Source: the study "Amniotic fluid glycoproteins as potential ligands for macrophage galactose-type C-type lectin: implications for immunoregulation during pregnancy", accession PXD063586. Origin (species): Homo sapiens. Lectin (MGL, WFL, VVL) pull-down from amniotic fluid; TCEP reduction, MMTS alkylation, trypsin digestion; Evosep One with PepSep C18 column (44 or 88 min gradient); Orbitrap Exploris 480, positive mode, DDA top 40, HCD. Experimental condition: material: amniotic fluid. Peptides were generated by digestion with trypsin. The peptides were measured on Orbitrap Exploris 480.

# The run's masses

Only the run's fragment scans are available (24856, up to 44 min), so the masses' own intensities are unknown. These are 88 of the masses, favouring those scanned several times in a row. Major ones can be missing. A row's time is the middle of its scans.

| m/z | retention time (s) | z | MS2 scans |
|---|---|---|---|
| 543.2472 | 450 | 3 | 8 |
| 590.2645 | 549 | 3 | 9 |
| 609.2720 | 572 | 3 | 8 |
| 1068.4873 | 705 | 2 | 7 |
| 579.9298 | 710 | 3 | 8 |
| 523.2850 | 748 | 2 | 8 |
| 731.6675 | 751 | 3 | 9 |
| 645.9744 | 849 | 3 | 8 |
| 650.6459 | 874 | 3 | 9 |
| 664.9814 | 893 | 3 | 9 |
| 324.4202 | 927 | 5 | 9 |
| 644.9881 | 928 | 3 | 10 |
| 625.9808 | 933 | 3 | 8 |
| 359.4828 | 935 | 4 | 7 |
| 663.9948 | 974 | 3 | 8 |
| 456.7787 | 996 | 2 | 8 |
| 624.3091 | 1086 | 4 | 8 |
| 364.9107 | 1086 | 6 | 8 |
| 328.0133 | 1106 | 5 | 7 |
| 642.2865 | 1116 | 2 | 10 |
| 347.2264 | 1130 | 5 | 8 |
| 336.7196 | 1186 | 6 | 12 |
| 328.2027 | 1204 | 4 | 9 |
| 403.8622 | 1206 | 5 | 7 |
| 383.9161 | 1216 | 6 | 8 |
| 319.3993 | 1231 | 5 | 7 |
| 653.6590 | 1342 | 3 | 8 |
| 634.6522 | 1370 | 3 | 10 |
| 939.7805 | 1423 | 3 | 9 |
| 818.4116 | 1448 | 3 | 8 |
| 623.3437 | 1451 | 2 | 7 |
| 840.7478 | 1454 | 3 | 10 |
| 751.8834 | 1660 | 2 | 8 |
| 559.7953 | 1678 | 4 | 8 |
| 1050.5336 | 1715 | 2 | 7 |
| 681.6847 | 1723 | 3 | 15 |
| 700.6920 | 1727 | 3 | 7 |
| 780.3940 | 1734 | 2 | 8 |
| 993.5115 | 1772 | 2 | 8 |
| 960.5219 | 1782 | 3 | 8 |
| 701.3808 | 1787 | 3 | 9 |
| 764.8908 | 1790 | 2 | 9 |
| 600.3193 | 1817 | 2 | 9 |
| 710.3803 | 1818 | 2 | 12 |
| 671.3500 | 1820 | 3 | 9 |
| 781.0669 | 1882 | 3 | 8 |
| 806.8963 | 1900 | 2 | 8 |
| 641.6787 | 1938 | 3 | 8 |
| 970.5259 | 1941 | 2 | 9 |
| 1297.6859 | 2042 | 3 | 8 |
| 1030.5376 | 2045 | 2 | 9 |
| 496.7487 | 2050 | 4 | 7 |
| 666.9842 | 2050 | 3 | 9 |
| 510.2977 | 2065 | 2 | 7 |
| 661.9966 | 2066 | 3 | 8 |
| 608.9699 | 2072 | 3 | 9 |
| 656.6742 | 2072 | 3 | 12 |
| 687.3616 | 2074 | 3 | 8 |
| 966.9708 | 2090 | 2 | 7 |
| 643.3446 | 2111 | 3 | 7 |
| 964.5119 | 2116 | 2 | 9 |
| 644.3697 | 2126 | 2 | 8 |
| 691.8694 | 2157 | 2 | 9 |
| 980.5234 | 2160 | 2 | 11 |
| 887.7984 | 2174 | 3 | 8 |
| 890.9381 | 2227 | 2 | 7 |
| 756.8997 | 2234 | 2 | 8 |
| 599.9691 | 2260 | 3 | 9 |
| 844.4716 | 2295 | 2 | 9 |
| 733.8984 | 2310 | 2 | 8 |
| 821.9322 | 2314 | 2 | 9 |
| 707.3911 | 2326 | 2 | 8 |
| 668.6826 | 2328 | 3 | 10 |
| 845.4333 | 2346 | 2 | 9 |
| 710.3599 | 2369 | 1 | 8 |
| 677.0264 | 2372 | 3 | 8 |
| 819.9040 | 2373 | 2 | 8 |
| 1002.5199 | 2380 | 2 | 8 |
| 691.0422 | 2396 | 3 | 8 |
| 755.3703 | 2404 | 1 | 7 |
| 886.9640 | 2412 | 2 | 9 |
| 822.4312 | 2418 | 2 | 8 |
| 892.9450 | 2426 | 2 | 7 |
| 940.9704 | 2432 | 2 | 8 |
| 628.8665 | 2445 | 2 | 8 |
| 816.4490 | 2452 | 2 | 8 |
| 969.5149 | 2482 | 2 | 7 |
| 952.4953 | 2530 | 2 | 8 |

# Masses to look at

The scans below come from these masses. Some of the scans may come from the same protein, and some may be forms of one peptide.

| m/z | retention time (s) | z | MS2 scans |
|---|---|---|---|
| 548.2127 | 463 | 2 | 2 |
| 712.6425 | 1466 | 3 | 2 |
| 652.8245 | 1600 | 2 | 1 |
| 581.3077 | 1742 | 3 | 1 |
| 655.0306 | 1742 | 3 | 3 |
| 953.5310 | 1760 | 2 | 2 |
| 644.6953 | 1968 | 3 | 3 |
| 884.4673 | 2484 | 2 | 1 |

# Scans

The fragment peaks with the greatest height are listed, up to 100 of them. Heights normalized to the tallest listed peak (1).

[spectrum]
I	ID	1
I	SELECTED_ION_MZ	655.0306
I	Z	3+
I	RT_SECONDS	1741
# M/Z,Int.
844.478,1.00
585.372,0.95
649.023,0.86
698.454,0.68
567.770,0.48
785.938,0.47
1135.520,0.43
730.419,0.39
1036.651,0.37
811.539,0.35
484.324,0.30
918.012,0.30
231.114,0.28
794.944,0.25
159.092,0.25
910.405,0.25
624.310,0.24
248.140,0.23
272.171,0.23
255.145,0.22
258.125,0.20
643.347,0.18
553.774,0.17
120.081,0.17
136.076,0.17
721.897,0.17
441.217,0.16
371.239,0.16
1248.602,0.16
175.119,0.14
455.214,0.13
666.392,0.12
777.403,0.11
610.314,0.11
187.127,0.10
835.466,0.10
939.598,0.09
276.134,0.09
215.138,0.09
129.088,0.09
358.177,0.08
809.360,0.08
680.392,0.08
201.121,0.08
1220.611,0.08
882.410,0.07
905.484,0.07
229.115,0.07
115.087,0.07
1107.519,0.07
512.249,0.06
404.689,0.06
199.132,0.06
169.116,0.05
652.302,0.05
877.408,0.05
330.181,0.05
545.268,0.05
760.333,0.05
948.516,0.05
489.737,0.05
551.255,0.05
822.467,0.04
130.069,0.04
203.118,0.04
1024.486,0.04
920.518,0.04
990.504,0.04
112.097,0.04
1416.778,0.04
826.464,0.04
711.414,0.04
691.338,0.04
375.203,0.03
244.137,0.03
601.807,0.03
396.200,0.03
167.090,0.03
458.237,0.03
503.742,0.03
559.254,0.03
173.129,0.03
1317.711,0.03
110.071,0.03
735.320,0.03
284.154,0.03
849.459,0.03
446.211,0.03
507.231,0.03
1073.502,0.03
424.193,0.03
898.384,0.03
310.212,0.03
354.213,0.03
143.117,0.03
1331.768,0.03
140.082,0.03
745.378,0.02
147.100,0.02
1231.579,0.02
Matched peaks: y1 (175.12) | y2 (272.17) | y3 (371.24) | y4 (484.32) | y5 (585.37) | y6 (698.45) | y7 (811.54) | y8 (939.60) | y9 (1036.65) | y11 (1331.77) | y11^2 (666.39) | y12^2 (730.42) | y13^2 (794.94) | y14^2 (844.48) | y15^2 (918.01) | b2 (276.13) | b3 (375.20) | b8 (1024.49) | y2-17 (255.15) | y3-17 (354.21) | y13-18^2 (785.94) | y14-18^2 (835.47) | b2-18 (258.13) | b3-17 (358.18) | b6-17 (809.36) | b6-18^2 (404.69) | b7-17 (910.41) | b7-18^2 (455.21) | b8-18^2 (503.74) | b9-17 (1135.52) | b9-18^2 (567.77) | b10-17 (1248.60) | b10-18^2 (624.31) | a2 (248.14) | parent-18^3 (649.02) | internal LT (215.14) | internal LVP (310.21) | internal QH[+57.0215]T (424.19) | internal VEQH[+57.0215] (551.26) | immonium H (110.07) | immonium F (120.08)
Leading candidate: QFVEQH[+57.0215]TPQLLTLVPR
Assignment confidence: moderate, 75%
Not ruled out: nothing close
Source protein: Pulmonary surfactant-associated protein B (SFTPB, P07988), if the peptide is right

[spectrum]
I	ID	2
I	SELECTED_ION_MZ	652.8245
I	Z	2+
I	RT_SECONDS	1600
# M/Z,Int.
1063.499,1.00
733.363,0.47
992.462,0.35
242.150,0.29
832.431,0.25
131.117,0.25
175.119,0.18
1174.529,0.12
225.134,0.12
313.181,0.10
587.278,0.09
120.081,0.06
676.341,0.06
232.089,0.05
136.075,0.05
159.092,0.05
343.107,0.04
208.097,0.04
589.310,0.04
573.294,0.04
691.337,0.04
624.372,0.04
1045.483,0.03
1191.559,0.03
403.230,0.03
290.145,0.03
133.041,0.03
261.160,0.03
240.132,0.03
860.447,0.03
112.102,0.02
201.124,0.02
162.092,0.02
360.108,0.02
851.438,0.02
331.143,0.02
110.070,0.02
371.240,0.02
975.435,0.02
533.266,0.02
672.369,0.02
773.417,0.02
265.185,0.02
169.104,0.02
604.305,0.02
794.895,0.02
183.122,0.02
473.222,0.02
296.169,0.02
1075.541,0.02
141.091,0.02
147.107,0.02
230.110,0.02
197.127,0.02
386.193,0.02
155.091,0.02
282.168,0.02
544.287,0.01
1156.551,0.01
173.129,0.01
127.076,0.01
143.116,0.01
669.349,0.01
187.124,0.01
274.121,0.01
Matched peaks: y1 (175.12) | y2 (290.15) | y3 (403.23) | y4 (589.31) | y5 (676.34) | y6 (733.36) | y7 (832.43) | y8 (992.46) | y9 (1063.50) | y10 (1191.56) | b2 (242.15) | b4 (473.22) | y8-17 (975.44) | y9-18 (1045.48) | y10-17 (1174.53) | y10-18^2 (587.28) | internal SW (274.12) | internal AC[+57.0215]V (331.14) | immonium C(cam) (133.04) | immonium W (159.09)
Leading candidate: LQAC[+57.0215]VGSWLDR
Assignment confidence: very high, 99%
Not ruled out: nothing close
Source protein: Pulmonary surfactant-associated protein B (SFTPB, P07988)

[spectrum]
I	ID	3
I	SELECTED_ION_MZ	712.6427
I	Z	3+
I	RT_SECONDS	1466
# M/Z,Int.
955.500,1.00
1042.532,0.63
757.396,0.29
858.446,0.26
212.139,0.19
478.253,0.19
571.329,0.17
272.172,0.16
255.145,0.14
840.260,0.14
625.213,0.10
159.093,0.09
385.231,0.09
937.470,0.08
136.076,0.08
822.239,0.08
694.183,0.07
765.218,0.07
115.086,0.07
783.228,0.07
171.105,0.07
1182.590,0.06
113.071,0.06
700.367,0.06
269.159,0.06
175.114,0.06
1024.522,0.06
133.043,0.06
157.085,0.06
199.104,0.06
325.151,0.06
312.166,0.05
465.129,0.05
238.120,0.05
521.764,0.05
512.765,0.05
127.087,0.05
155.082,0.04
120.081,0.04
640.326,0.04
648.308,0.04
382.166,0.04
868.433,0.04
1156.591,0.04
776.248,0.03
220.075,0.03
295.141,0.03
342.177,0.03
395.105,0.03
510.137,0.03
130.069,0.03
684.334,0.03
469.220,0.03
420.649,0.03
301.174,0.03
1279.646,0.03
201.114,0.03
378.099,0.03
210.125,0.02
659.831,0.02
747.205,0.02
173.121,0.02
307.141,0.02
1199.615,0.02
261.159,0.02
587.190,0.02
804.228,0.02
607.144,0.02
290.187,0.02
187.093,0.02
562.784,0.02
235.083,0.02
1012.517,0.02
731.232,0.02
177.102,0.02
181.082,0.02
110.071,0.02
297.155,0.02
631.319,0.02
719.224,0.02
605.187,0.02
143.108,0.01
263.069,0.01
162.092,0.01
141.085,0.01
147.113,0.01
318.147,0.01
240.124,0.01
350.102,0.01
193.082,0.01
Matched peaks: y2 (272.17) | y4 (571.33) | y6 (757.40) | y7 (858.45) | y8 (955.50) | y8^2 (478.25) | y9 (1042.53) | y9^2 (521.76) | b3 (395.11) | b4 (510.14) | b7 (783.23) | y2-17 (255.15) | y5-17^2 (342.18) | y9-18 (1024.52) | y9-18^2 (512.77) | b5-18 (607.14) | b6-18 (694.18) | b7-18 (765.22) | b8-64 (776.25) | b8-18 (822.24) | a1 (133.04) | a2 (220.08) | internal GP-28 (127.09) | internal GP (155.08) | internal M[+15.9949]D (263.07) | internal SM[+15.9949]D (350.10) | internal M[+15.9949]DD (378.10) | internal SM[+15.9949]DD (465.13) | internal PTGEWL (684.33) | immonium W (159.09)
Leading candidate: C[+57.0215]SM[+15.9949]DDSAGPRSPTGEWLPR via the M+1 peak
Assignment confidence: high, 90%
Not ruled out: nothing close
Source protein: Pulmonary surfactant-associated protein B (SFTPB, P07988)

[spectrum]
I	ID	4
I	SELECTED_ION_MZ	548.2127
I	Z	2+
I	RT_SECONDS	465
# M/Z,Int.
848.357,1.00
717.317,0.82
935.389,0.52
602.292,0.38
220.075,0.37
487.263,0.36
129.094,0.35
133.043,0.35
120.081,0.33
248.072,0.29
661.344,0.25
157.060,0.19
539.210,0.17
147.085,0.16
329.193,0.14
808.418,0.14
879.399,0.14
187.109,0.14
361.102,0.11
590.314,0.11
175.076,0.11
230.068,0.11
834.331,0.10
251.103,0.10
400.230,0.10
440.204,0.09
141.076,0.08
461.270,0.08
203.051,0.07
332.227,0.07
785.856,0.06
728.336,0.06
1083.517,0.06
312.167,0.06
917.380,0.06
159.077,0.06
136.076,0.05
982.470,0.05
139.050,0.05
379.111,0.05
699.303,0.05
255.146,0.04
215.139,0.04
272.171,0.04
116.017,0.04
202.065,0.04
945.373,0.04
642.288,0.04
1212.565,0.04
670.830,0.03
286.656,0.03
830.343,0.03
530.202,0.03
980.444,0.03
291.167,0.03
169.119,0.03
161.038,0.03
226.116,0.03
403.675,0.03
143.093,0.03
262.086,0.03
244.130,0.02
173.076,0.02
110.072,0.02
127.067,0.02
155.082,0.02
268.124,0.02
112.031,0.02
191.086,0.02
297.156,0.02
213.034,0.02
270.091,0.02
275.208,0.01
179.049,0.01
Matched peaks: y2 (272.17) | y3 (329.19) | y4 (400.23) | y5 (487.26) | y6 (602.29) | y7 (717.32) | y8 (848.36) | y9 (935.39) | b2 (248.07) | b3 (379.11) | y2-17 (255.15) | y3-17 (312.17) | y7-18 (699.30) | y8-18 (830.34) | y9-18 (917.38) | b3-18 (361.10) | a1 (133.04) | a2 (220.08) | parent-18^2 (539.21) | internal GP (155.08) | internal SA (159.08)
Leading candidate: C[+57.0215]SMDDSAGPR
Assignment confidence: very high, 99%
Not ruled out: nothing close
Source protein: Pulmonary surfactant-associated protein B (SFTPB, P07988)

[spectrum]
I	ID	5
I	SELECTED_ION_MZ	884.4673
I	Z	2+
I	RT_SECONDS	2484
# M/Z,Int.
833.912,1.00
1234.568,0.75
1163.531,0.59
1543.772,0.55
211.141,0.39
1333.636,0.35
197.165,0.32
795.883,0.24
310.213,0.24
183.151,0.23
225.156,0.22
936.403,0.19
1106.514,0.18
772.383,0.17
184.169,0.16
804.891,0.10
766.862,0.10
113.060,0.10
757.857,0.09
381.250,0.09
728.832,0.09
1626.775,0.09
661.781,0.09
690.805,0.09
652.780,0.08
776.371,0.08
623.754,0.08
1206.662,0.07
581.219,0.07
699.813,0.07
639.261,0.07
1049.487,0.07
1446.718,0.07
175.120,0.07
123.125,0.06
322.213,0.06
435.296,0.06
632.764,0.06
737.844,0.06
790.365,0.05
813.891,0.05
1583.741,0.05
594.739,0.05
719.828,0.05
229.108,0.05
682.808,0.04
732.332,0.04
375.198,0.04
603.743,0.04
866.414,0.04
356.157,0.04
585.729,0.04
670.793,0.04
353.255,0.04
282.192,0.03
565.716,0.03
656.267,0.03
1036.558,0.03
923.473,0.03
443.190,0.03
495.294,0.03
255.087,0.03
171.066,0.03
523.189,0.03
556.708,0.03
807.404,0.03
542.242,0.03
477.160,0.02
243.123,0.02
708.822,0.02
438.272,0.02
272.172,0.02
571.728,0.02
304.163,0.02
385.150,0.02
Matched peaks: y1 (175.12) | y2 (304.16) | y3 (375.20) | y6 (776.37) | y7 (936.40) | y8 (1049.49) | y9 (1106.51) | y10 (1163.53) | y11 (1234.57) | y12 (1333.64) | y13 (1446.72) | y14 (1543.77) | y14^2 (772.38) | b3 (322.21) | b4 (435.30) | a2 (197.17) | internal VPL (310.21) | internal PLVA (381.25) | internal PLVAG (438.27) | internal PLVAGG (495.29)
Leading candidate: [+26.0157]-VVPLVAGGIC[+57.0215]QC[+57.0215]LAER
Assignment confidence: moderate, 75%
Not ruled out: nothing close
Source protein: Pulmonary surfactant-associated protein B (SFTPB, P07988), if the peptide is right

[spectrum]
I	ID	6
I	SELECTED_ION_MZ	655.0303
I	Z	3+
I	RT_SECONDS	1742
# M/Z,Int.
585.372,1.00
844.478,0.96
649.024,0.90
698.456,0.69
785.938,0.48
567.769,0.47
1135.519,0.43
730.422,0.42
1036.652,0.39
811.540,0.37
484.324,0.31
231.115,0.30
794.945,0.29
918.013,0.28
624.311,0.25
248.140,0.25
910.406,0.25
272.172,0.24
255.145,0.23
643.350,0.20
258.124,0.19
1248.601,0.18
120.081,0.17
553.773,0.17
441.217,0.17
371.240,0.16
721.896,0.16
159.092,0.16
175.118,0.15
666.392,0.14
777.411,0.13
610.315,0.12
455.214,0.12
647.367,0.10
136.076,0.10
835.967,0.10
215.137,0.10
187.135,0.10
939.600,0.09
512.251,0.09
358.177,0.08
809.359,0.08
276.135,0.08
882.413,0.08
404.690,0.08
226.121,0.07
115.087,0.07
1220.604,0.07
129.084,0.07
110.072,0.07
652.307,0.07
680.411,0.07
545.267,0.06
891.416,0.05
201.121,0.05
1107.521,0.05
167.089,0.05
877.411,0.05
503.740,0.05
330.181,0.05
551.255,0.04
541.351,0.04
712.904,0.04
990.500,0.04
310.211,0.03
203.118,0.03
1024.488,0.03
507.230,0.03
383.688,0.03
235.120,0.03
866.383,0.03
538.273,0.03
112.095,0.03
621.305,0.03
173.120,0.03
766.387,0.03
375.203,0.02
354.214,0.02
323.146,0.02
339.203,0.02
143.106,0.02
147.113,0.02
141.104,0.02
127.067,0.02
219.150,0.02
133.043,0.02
Matched peaks: y1 (175.12) | y2 (272.17) | y3 (371.24) | y4 (484.32) | y5 (585.37) | y6 (698.46) | y7 (811.54) | y8 (939.60) | y9 (1036.65) | y11^2 (666.39) | y12^2 (730.42) | y13^2 (794.95) | y14^2 (844.48) | y15^2 (918.01) | b2 (276.14) | b3 (375.20) | b8 (1024.49) | y2-17 (255.15) | y3-17 (354.21) | y13-18^2 (785.94) | y14-17^2 (835.97) | b2-18 (258.12) | b3-17 (358.18) | b6-17 (809.36) | b6-18^2 (404.69) | b7-17 (910.41) | b7-18^2 (455.21) | b8-18^2 (503.74) | b9-17 (1135.52) | b9-18^2 (567.77) | b10-17 (1248.60) | b10-18^2 (624.31) | a2 (248.14) | parent-18^3 (649.02) | internal PQ (226.12) | internal LVP (310.21) | internal QH[+57.0215] (323.15) | internal PQL (339.20) | internal VEQH[+57.0215] (551.26) | immonium H (110.07) | immonium F (120.08)
Leading candidate: QFVEQH[+57.0215]TPQLLTLVPR
Assignment confidence: moderate, 75%
Not ruled out: nothing close
Source protein: Pulmonary surfactant-associated protein B (SFTPB, P07988), if the peptide is right

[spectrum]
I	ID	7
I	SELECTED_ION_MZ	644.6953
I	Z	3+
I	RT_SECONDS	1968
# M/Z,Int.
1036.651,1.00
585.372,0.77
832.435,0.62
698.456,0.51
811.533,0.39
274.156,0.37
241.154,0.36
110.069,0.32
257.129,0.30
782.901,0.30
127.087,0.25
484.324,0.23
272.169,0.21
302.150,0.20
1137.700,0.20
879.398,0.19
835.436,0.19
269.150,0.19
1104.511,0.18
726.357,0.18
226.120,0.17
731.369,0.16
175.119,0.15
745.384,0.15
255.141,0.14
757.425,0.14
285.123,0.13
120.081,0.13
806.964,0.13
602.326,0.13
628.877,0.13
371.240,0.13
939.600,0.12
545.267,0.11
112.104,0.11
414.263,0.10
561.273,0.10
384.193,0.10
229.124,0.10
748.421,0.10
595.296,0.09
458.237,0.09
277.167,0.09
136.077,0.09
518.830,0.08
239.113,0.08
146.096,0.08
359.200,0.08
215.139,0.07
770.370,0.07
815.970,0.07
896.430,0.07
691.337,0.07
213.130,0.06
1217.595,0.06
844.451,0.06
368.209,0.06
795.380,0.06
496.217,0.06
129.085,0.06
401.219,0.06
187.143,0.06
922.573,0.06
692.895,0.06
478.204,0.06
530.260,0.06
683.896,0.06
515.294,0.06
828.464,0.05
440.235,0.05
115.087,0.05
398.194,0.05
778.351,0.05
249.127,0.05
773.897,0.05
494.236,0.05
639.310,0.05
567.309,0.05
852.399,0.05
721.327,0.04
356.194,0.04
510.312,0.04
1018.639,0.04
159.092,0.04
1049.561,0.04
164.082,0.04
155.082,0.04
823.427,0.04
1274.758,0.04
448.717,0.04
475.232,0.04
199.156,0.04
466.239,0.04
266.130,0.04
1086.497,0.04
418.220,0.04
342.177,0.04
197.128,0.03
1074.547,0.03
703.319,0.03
Matched peaks: y1 (175.12) | y2 (272.17) | y3 (371.24) | y4 (484.32) | y5 (585.37) | y6 (698.46) | y7 (811.53) | y8 (939.60) | y9 (1036.65) | y9^2 (518.83) | y10 (1137.70) | y11 (1274.76) | y14^2 (815.97) | b1 (155.08) | b2 (302.15) | b3 (401.22) | b4 (530.26) | b6 (795.38) | b6^2 (398.19) | b7 (896.43) | b7^2 (448.72) | b9^2 (561.27) | y8-17 (922.57) | y9-18 (1018.64) | y9-17^2 (510.31) | y11-18^2 (628.88) | y13-18^2 (757.43) | y14-18^2 (806.96) | b2-17 (285.12) | b3-17 (384.19) | b6-17 (778.35) | b7-17 (879.40) | b9-17 (1104.51) | b10-17 (1217.60) | a1 (127.09) | a2 (274.16) | internal LT-28 (187.14) | internal VP (197.13) | internal LT (215.14) | internal PQ (226.12) | internal HT (239.11) | internal VEQH (494.24) | internal EQHT (496.22) | immonium F (120.08)
Leading candidate: [+26.0157]-QFVEQHTPQLLTLVPR
Assignment confidence: high, 85%
Not ruled out: nothing close
Source protein: Pulmonary surfactant-associated protein B (SFTPB, P07988)

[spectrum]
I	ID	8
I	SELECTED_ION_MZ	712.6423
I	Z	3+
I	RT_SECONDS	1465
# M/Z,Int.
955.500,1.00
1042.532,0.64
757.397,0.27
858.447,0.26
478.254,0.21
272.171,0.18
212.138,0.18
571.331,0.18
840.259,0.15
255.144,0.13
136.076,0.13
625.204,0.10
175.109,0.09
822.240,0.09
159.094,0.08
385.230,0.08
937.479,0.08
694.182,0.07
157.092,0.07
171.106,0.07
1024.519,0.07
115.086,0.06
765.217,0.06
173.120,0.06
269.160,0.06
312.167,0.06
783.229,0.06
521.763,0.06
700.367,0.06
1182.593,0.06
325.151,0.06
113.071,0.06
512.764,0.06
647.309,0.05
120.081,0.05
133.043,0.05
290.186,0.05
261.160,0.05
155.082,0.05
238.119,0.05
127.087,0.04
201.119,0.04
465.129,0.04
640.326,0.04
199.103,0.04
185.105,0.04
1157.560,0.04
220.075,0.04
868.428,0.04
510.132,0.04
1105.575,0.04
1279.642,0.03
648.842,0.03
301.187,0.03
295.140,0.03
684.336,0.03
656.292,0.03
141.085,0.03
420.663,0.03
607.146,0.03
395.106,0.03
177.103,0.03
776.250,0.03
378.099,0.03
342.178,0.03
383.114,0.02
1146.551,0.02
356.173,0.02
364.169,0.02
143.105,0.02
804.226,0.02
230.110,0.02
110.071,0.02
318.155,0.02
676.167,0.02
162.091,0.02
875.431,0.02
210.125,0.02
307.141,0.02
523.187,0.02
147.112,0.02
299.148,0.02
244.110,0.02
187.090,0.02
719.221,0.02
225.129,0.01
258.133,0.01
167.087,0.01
Matched peaks: y2 (272.17) | y4 (571.33) | y6 (757.40) | y7 (858.45) | y8 (955.50) | y8^2 (478.25) | y9 (1042.53) | b3 (395.11) | b4 (510.13) | b7 (783.23) | y2-17 (255.14) | y5-17^2 (342.18) | y9-18 (1024.52) | y9-18^2 (512.76) | b5-18 (607.15) | b6-18 (694.18) | b7-18 (765.22) | b8-64 (776.25) | b8-18 (822.24) | a1 (133.04) | a2 (220.08) | internal GP-28 (127.09) | internal GP (155.08) | internal M[+15.9949]DD (378.10) | internal SM[+15.9949]DD (465.13) | internal PTGEWL (684.34) | immonium W (159.09)
Leading candidate: C[+57.0215]SM[+15.9949]DDSAGPRSPTGEWLPR via the M+1 peak
Assignment confidence: high, 90%
Not ruled out: nothing close
Source protein: Pulmonary surfactant-associated protein B (SFTPB, P07988)

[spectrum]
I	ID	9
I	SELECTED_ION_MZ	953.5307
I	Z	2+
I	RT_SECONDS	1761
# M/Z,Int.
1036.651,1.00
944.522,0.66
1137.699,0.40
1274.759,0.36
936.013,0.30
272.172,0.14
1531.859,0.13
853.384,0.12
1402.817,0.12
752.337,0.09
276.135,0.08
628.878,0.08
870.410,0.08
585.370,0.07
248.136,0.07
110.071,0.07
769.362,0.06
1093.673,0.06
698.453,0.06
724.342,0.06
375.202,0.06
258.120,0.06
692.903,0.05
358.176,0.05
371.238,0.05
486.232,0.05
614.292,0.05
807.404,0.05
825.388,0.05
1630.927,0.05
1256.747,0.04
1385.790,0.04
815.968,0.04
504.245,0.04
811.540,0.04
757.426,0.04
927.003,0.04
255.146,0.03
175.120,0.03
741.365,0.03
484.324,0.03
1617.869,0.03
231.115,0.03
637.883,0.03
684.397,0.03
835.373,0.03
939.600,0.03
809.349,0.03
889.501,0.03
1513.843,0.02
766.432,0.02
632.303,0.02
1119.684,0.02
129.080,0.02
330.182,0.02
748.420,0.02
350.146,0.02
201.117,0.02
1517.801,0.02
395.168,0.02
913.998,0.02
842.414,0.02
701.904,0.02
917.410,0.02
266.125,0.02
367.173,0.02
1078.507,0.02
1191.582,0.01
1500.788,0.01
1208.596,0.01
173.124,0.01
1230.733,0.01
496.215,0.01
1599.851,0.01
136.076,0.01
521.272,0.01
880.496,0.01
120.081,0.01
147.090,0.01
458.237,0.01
Compared with scan 7, this peptide measures about 26.02 Da lighter. The peaks in common include scan 7's y5, y6, y7, y8, y9, y10, y11 and y14^2. Shifted by that mass: that scan's b2 to 276.14, b3 to 375.20, b4 to 504.25, b6 to 769.36, b7 to 870.41.
Matched peaks: y1 (175.12) | y2 (272.17) | y3 (371.24) | y4 (484.32) | y5 (585.37) | y6 (698.45) | y7 (811.54) | y8 (939.60) | y9 (1036.65) | y10 (1137.70) | y11 (1274.76) | y11^2 (637.88) | y12 (1402.82) | y13 (1531.86) | y13^2 (766.43) | y14 (1630.93) | y14^2 (815.97) | y15^2 (889.50) | b2 (276.14) | b3 (375.20) | b4 (504.25) | b5 (632.30) | b6 (769.36) | b7 (870.41) | b10 (1208.60) | y2-17 (255.15) | y10-18 (1119.68) | y11-18 (1256.75) | y11-18^2 (628.88) | y12-17 (1385.79) | y12-18^2 (692.90) | y13-18 (1513.84) | y13-18^2 (757.43) | y15-18^2 (880.50) | b3-17 (358.18) | b4-18 (486.23) | b5-18 (614.29) | b6-17 (752.34) | b7-17 (853.38) | b10-17 (1191.58) | b13-18 (1517.80) | b14-17 (1617.87) | a2 (248.14) | a6 (741.37) | a7 (842.41) | parent-18^2 (944.52) | internal QH (266.13) | internal QHT (367.17) | internal EQH (395.17) | internal EQHT (496.22) | immonium H (110.07) | immonium F (120.08)
Leading candidate: QFVEQHTPQLLTLVPR
Assignment confidence: very high, 99%
Not ruled out: nothing close
Source protein: Pulmonary surfactant-associated protein B (SFTPB, P07988)

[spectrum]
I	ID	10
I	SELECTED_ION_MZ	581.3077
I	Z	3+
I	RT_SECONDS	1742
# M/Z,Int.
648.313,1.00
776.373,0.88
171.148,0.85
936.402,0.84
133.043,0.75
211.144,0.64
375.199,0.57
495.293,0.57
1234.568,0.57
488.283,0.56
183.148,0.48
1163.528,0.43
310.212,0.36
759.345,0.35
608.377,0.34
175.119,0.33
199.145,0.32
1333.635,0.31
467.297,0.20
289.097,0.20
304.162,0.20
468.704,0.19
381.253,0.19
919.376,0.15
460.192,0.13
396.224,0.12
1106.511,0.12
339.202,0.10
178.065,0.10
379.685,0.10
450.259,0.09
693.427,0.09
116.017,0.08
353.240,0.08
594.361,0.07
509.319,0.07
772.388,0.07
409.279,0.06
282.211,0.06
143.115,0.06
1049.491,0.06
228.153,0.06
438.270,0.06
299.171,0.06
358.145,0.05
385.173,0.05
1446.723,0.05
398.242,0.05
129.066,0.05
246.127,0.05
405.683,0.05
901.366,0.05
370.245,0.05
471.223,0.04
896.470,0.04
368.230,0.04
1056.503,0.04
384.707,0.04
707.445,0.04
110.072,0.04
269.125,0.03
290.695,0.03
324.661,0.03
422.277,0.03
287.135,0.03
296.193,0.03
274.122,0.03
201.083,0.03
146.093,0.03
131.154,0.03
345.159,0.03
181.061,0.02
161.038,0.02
Matched peaks: y1 (175.12) | y2 (304.16) | y3 (375.20) | y4 (488.28) | y5 (648.31) | y5^2 (324.66) | y6 (776.37) | y7 (936.40) | y7^2 (468.70) | y8 (1049.49) | y9 (1106.51) | y10 (1163.53) | y11 (1234.57) | y12 (1333.64) | y13 (1446.72) | y14^2 (772.39) | b2 (199.15) | b3 (296.19) | b4 (409.28) | b8 (693.43) | y2-17 (287.14) | y6-17 (759.35) | y6-18^2 (379.69) | y7-17 (919.38) | y7-17^2 (460.19) | a2 (171.15) | internal AG (129.07) | internal PL-28 (183.15) | internal PL (211.14) | internal IC[+57.0215]-28 (246.13) | internal IC[+57.0215] (274.12) | internal C[+57.0215]Q (289.10) | internal AGGI (299.17) | internal VPL (310.21) | internal C[+57.0215]LA (345.16) | internal PLVA (381.25) | internal PLVAG (438.27) | internal PLVAGG (495.29) | immonium C(cam) (133.04)
Leading candidate: VVPLVAGGIC[+57.0215]QC[+57.0215]LAER
Assignment confidence: very high, 99%
Not ruled out: nothing close
Source protein: Pulmonary surfactant-associated protein B (SFTPB, P07988)

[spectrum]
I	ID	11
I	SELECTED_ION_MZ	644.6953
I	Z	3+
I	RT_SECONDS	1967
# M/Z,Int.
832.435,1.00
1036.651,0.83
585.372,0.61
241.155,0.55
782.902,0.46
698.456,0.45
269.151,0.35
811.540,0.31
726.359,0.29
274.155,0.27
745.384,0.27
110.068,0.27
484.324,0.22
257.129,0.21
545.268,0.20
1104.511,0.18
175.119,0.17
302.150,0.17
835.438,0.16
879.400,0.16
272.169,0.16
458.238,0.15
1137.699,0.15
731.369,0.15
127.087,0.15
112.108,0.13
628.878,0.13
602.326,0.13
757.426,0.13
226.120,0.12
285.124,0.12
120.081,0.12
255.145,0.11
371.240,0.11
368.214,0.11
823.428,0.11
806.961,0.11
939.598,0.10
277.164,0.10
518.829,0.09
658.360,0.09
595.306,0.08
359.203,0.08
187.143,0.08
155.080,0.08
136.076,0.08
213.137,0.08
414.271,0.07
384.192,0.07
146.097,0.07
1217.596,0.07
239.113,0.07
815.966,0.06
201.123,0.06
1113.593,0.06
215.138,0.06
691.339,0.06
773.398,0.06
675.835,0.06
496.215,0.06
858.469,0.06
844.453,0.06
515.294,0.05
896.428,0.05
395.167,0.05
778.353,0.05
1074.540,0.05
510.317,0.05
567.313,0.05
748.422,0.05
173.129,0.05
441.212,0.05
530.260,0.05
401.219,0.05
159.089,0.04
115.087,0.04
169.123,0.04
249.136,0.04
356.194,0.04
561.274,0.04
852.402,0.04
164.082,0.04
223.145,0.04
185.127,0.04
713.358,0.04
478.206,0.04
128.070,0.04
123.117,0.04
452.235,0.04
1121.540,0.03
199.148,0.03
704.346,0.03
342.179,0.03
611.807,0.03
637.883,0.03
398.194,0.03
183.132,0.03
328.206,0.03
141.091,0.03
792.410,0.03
The same precursor as scan 7 and at about the same time. Shared peaks include scan 7's y5, y6, y7, y8, y9, y9^2, y10 and y14^2.
Matched peaks: y1 (175.12) | y2 (272.17) | y3 (371.24) | y4 (484.32) | y5 (585.37) | y6 (698.46) | y7 (811.54) | y8 (939.60) | y9 (1036.65) | y9^2 (518.83) | y10 (1137.70) | y11^2 (637.88) | y14^2 (815.97) | b1 (155.08) | b2 (302.15) | b3 (401.22) | b4 (530.26) | b6^2 (398.19) | b7 (896.43) | b9 (1121.54) | b9^2 (561.27) | y2-17 (255.15) | y9-17^2 (510.32) | y11-18^2 (628.88) | y13-18^2 (757.43) | y14-18^2 (806.96) | b2-17 (285.12) | b3-17 (384.19) | b6-17 (778.35) | b7-17 (879.40) | b9-17 (1104.51) | b10-17 (1217.60) | a1 (127.09) | a2 (274.16) | internal LT-28 (187.14) | internal LT (215.14) | internal PQ (226.12) | internal HT (239.11) | internal EQH (395.17) | internal EQHT (496.22) | immonium F (120.08)
Leading candidate: [+26.0157]-QFVEQHTPQLLTLVPR
Assignment confidence: moderate, 80%
Not ruled out: nothing close
Source protein: Pulmonary surfactant-associated protein B (SFTPB, P07988), if the peptide is right

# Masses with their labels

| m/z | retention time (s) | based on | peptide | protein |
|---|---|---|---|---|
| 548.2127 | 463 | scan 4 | C[+57.0215]SMDDSAGPR | SFTPB |
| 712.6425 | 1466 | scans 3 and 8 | C[+57.0215]SM[+15.9949]DDSAGPRSPTGEWLPR via the M+1 peak | SFTPB |
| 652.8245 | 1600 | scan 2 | LQAC[+57.0215]VGSWLDR | SFTPB |
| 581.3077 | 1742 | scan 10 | VVPLVAGGIC[+57.0215]QC[+57.0215]LAER | SFTPB |
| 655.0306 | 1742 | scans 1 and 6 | QFVEQH[+57.0215]TPQLLTLVPR (uncertain) | SFTPB, if the peptide is right |
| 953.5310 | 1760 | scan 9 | QFVEQHTPQLLTLVPR | SFTPB |
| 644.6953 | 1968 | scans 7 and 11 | [+26.0157]-QFVEQHTPQLLTLVPR | SFTPB |
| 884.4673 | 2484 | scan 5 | [+26.0157]-VVPLVAGGIC[+57.0215]QC[+57.0215]LAER (uncertain) | SFTPB, if the peptide is right |

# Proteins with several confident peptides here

- Scans 2, 3, 4, 7, 8, 9 and 10: 5 peptides of Pulmonary surfactant-associated protein B (SFTPB, P07988). These scans cover residues 237-252, 277-295, 322-332 and 337-352 of its 381 residues. Scans 1, 5, 6 and 11 may belong here too.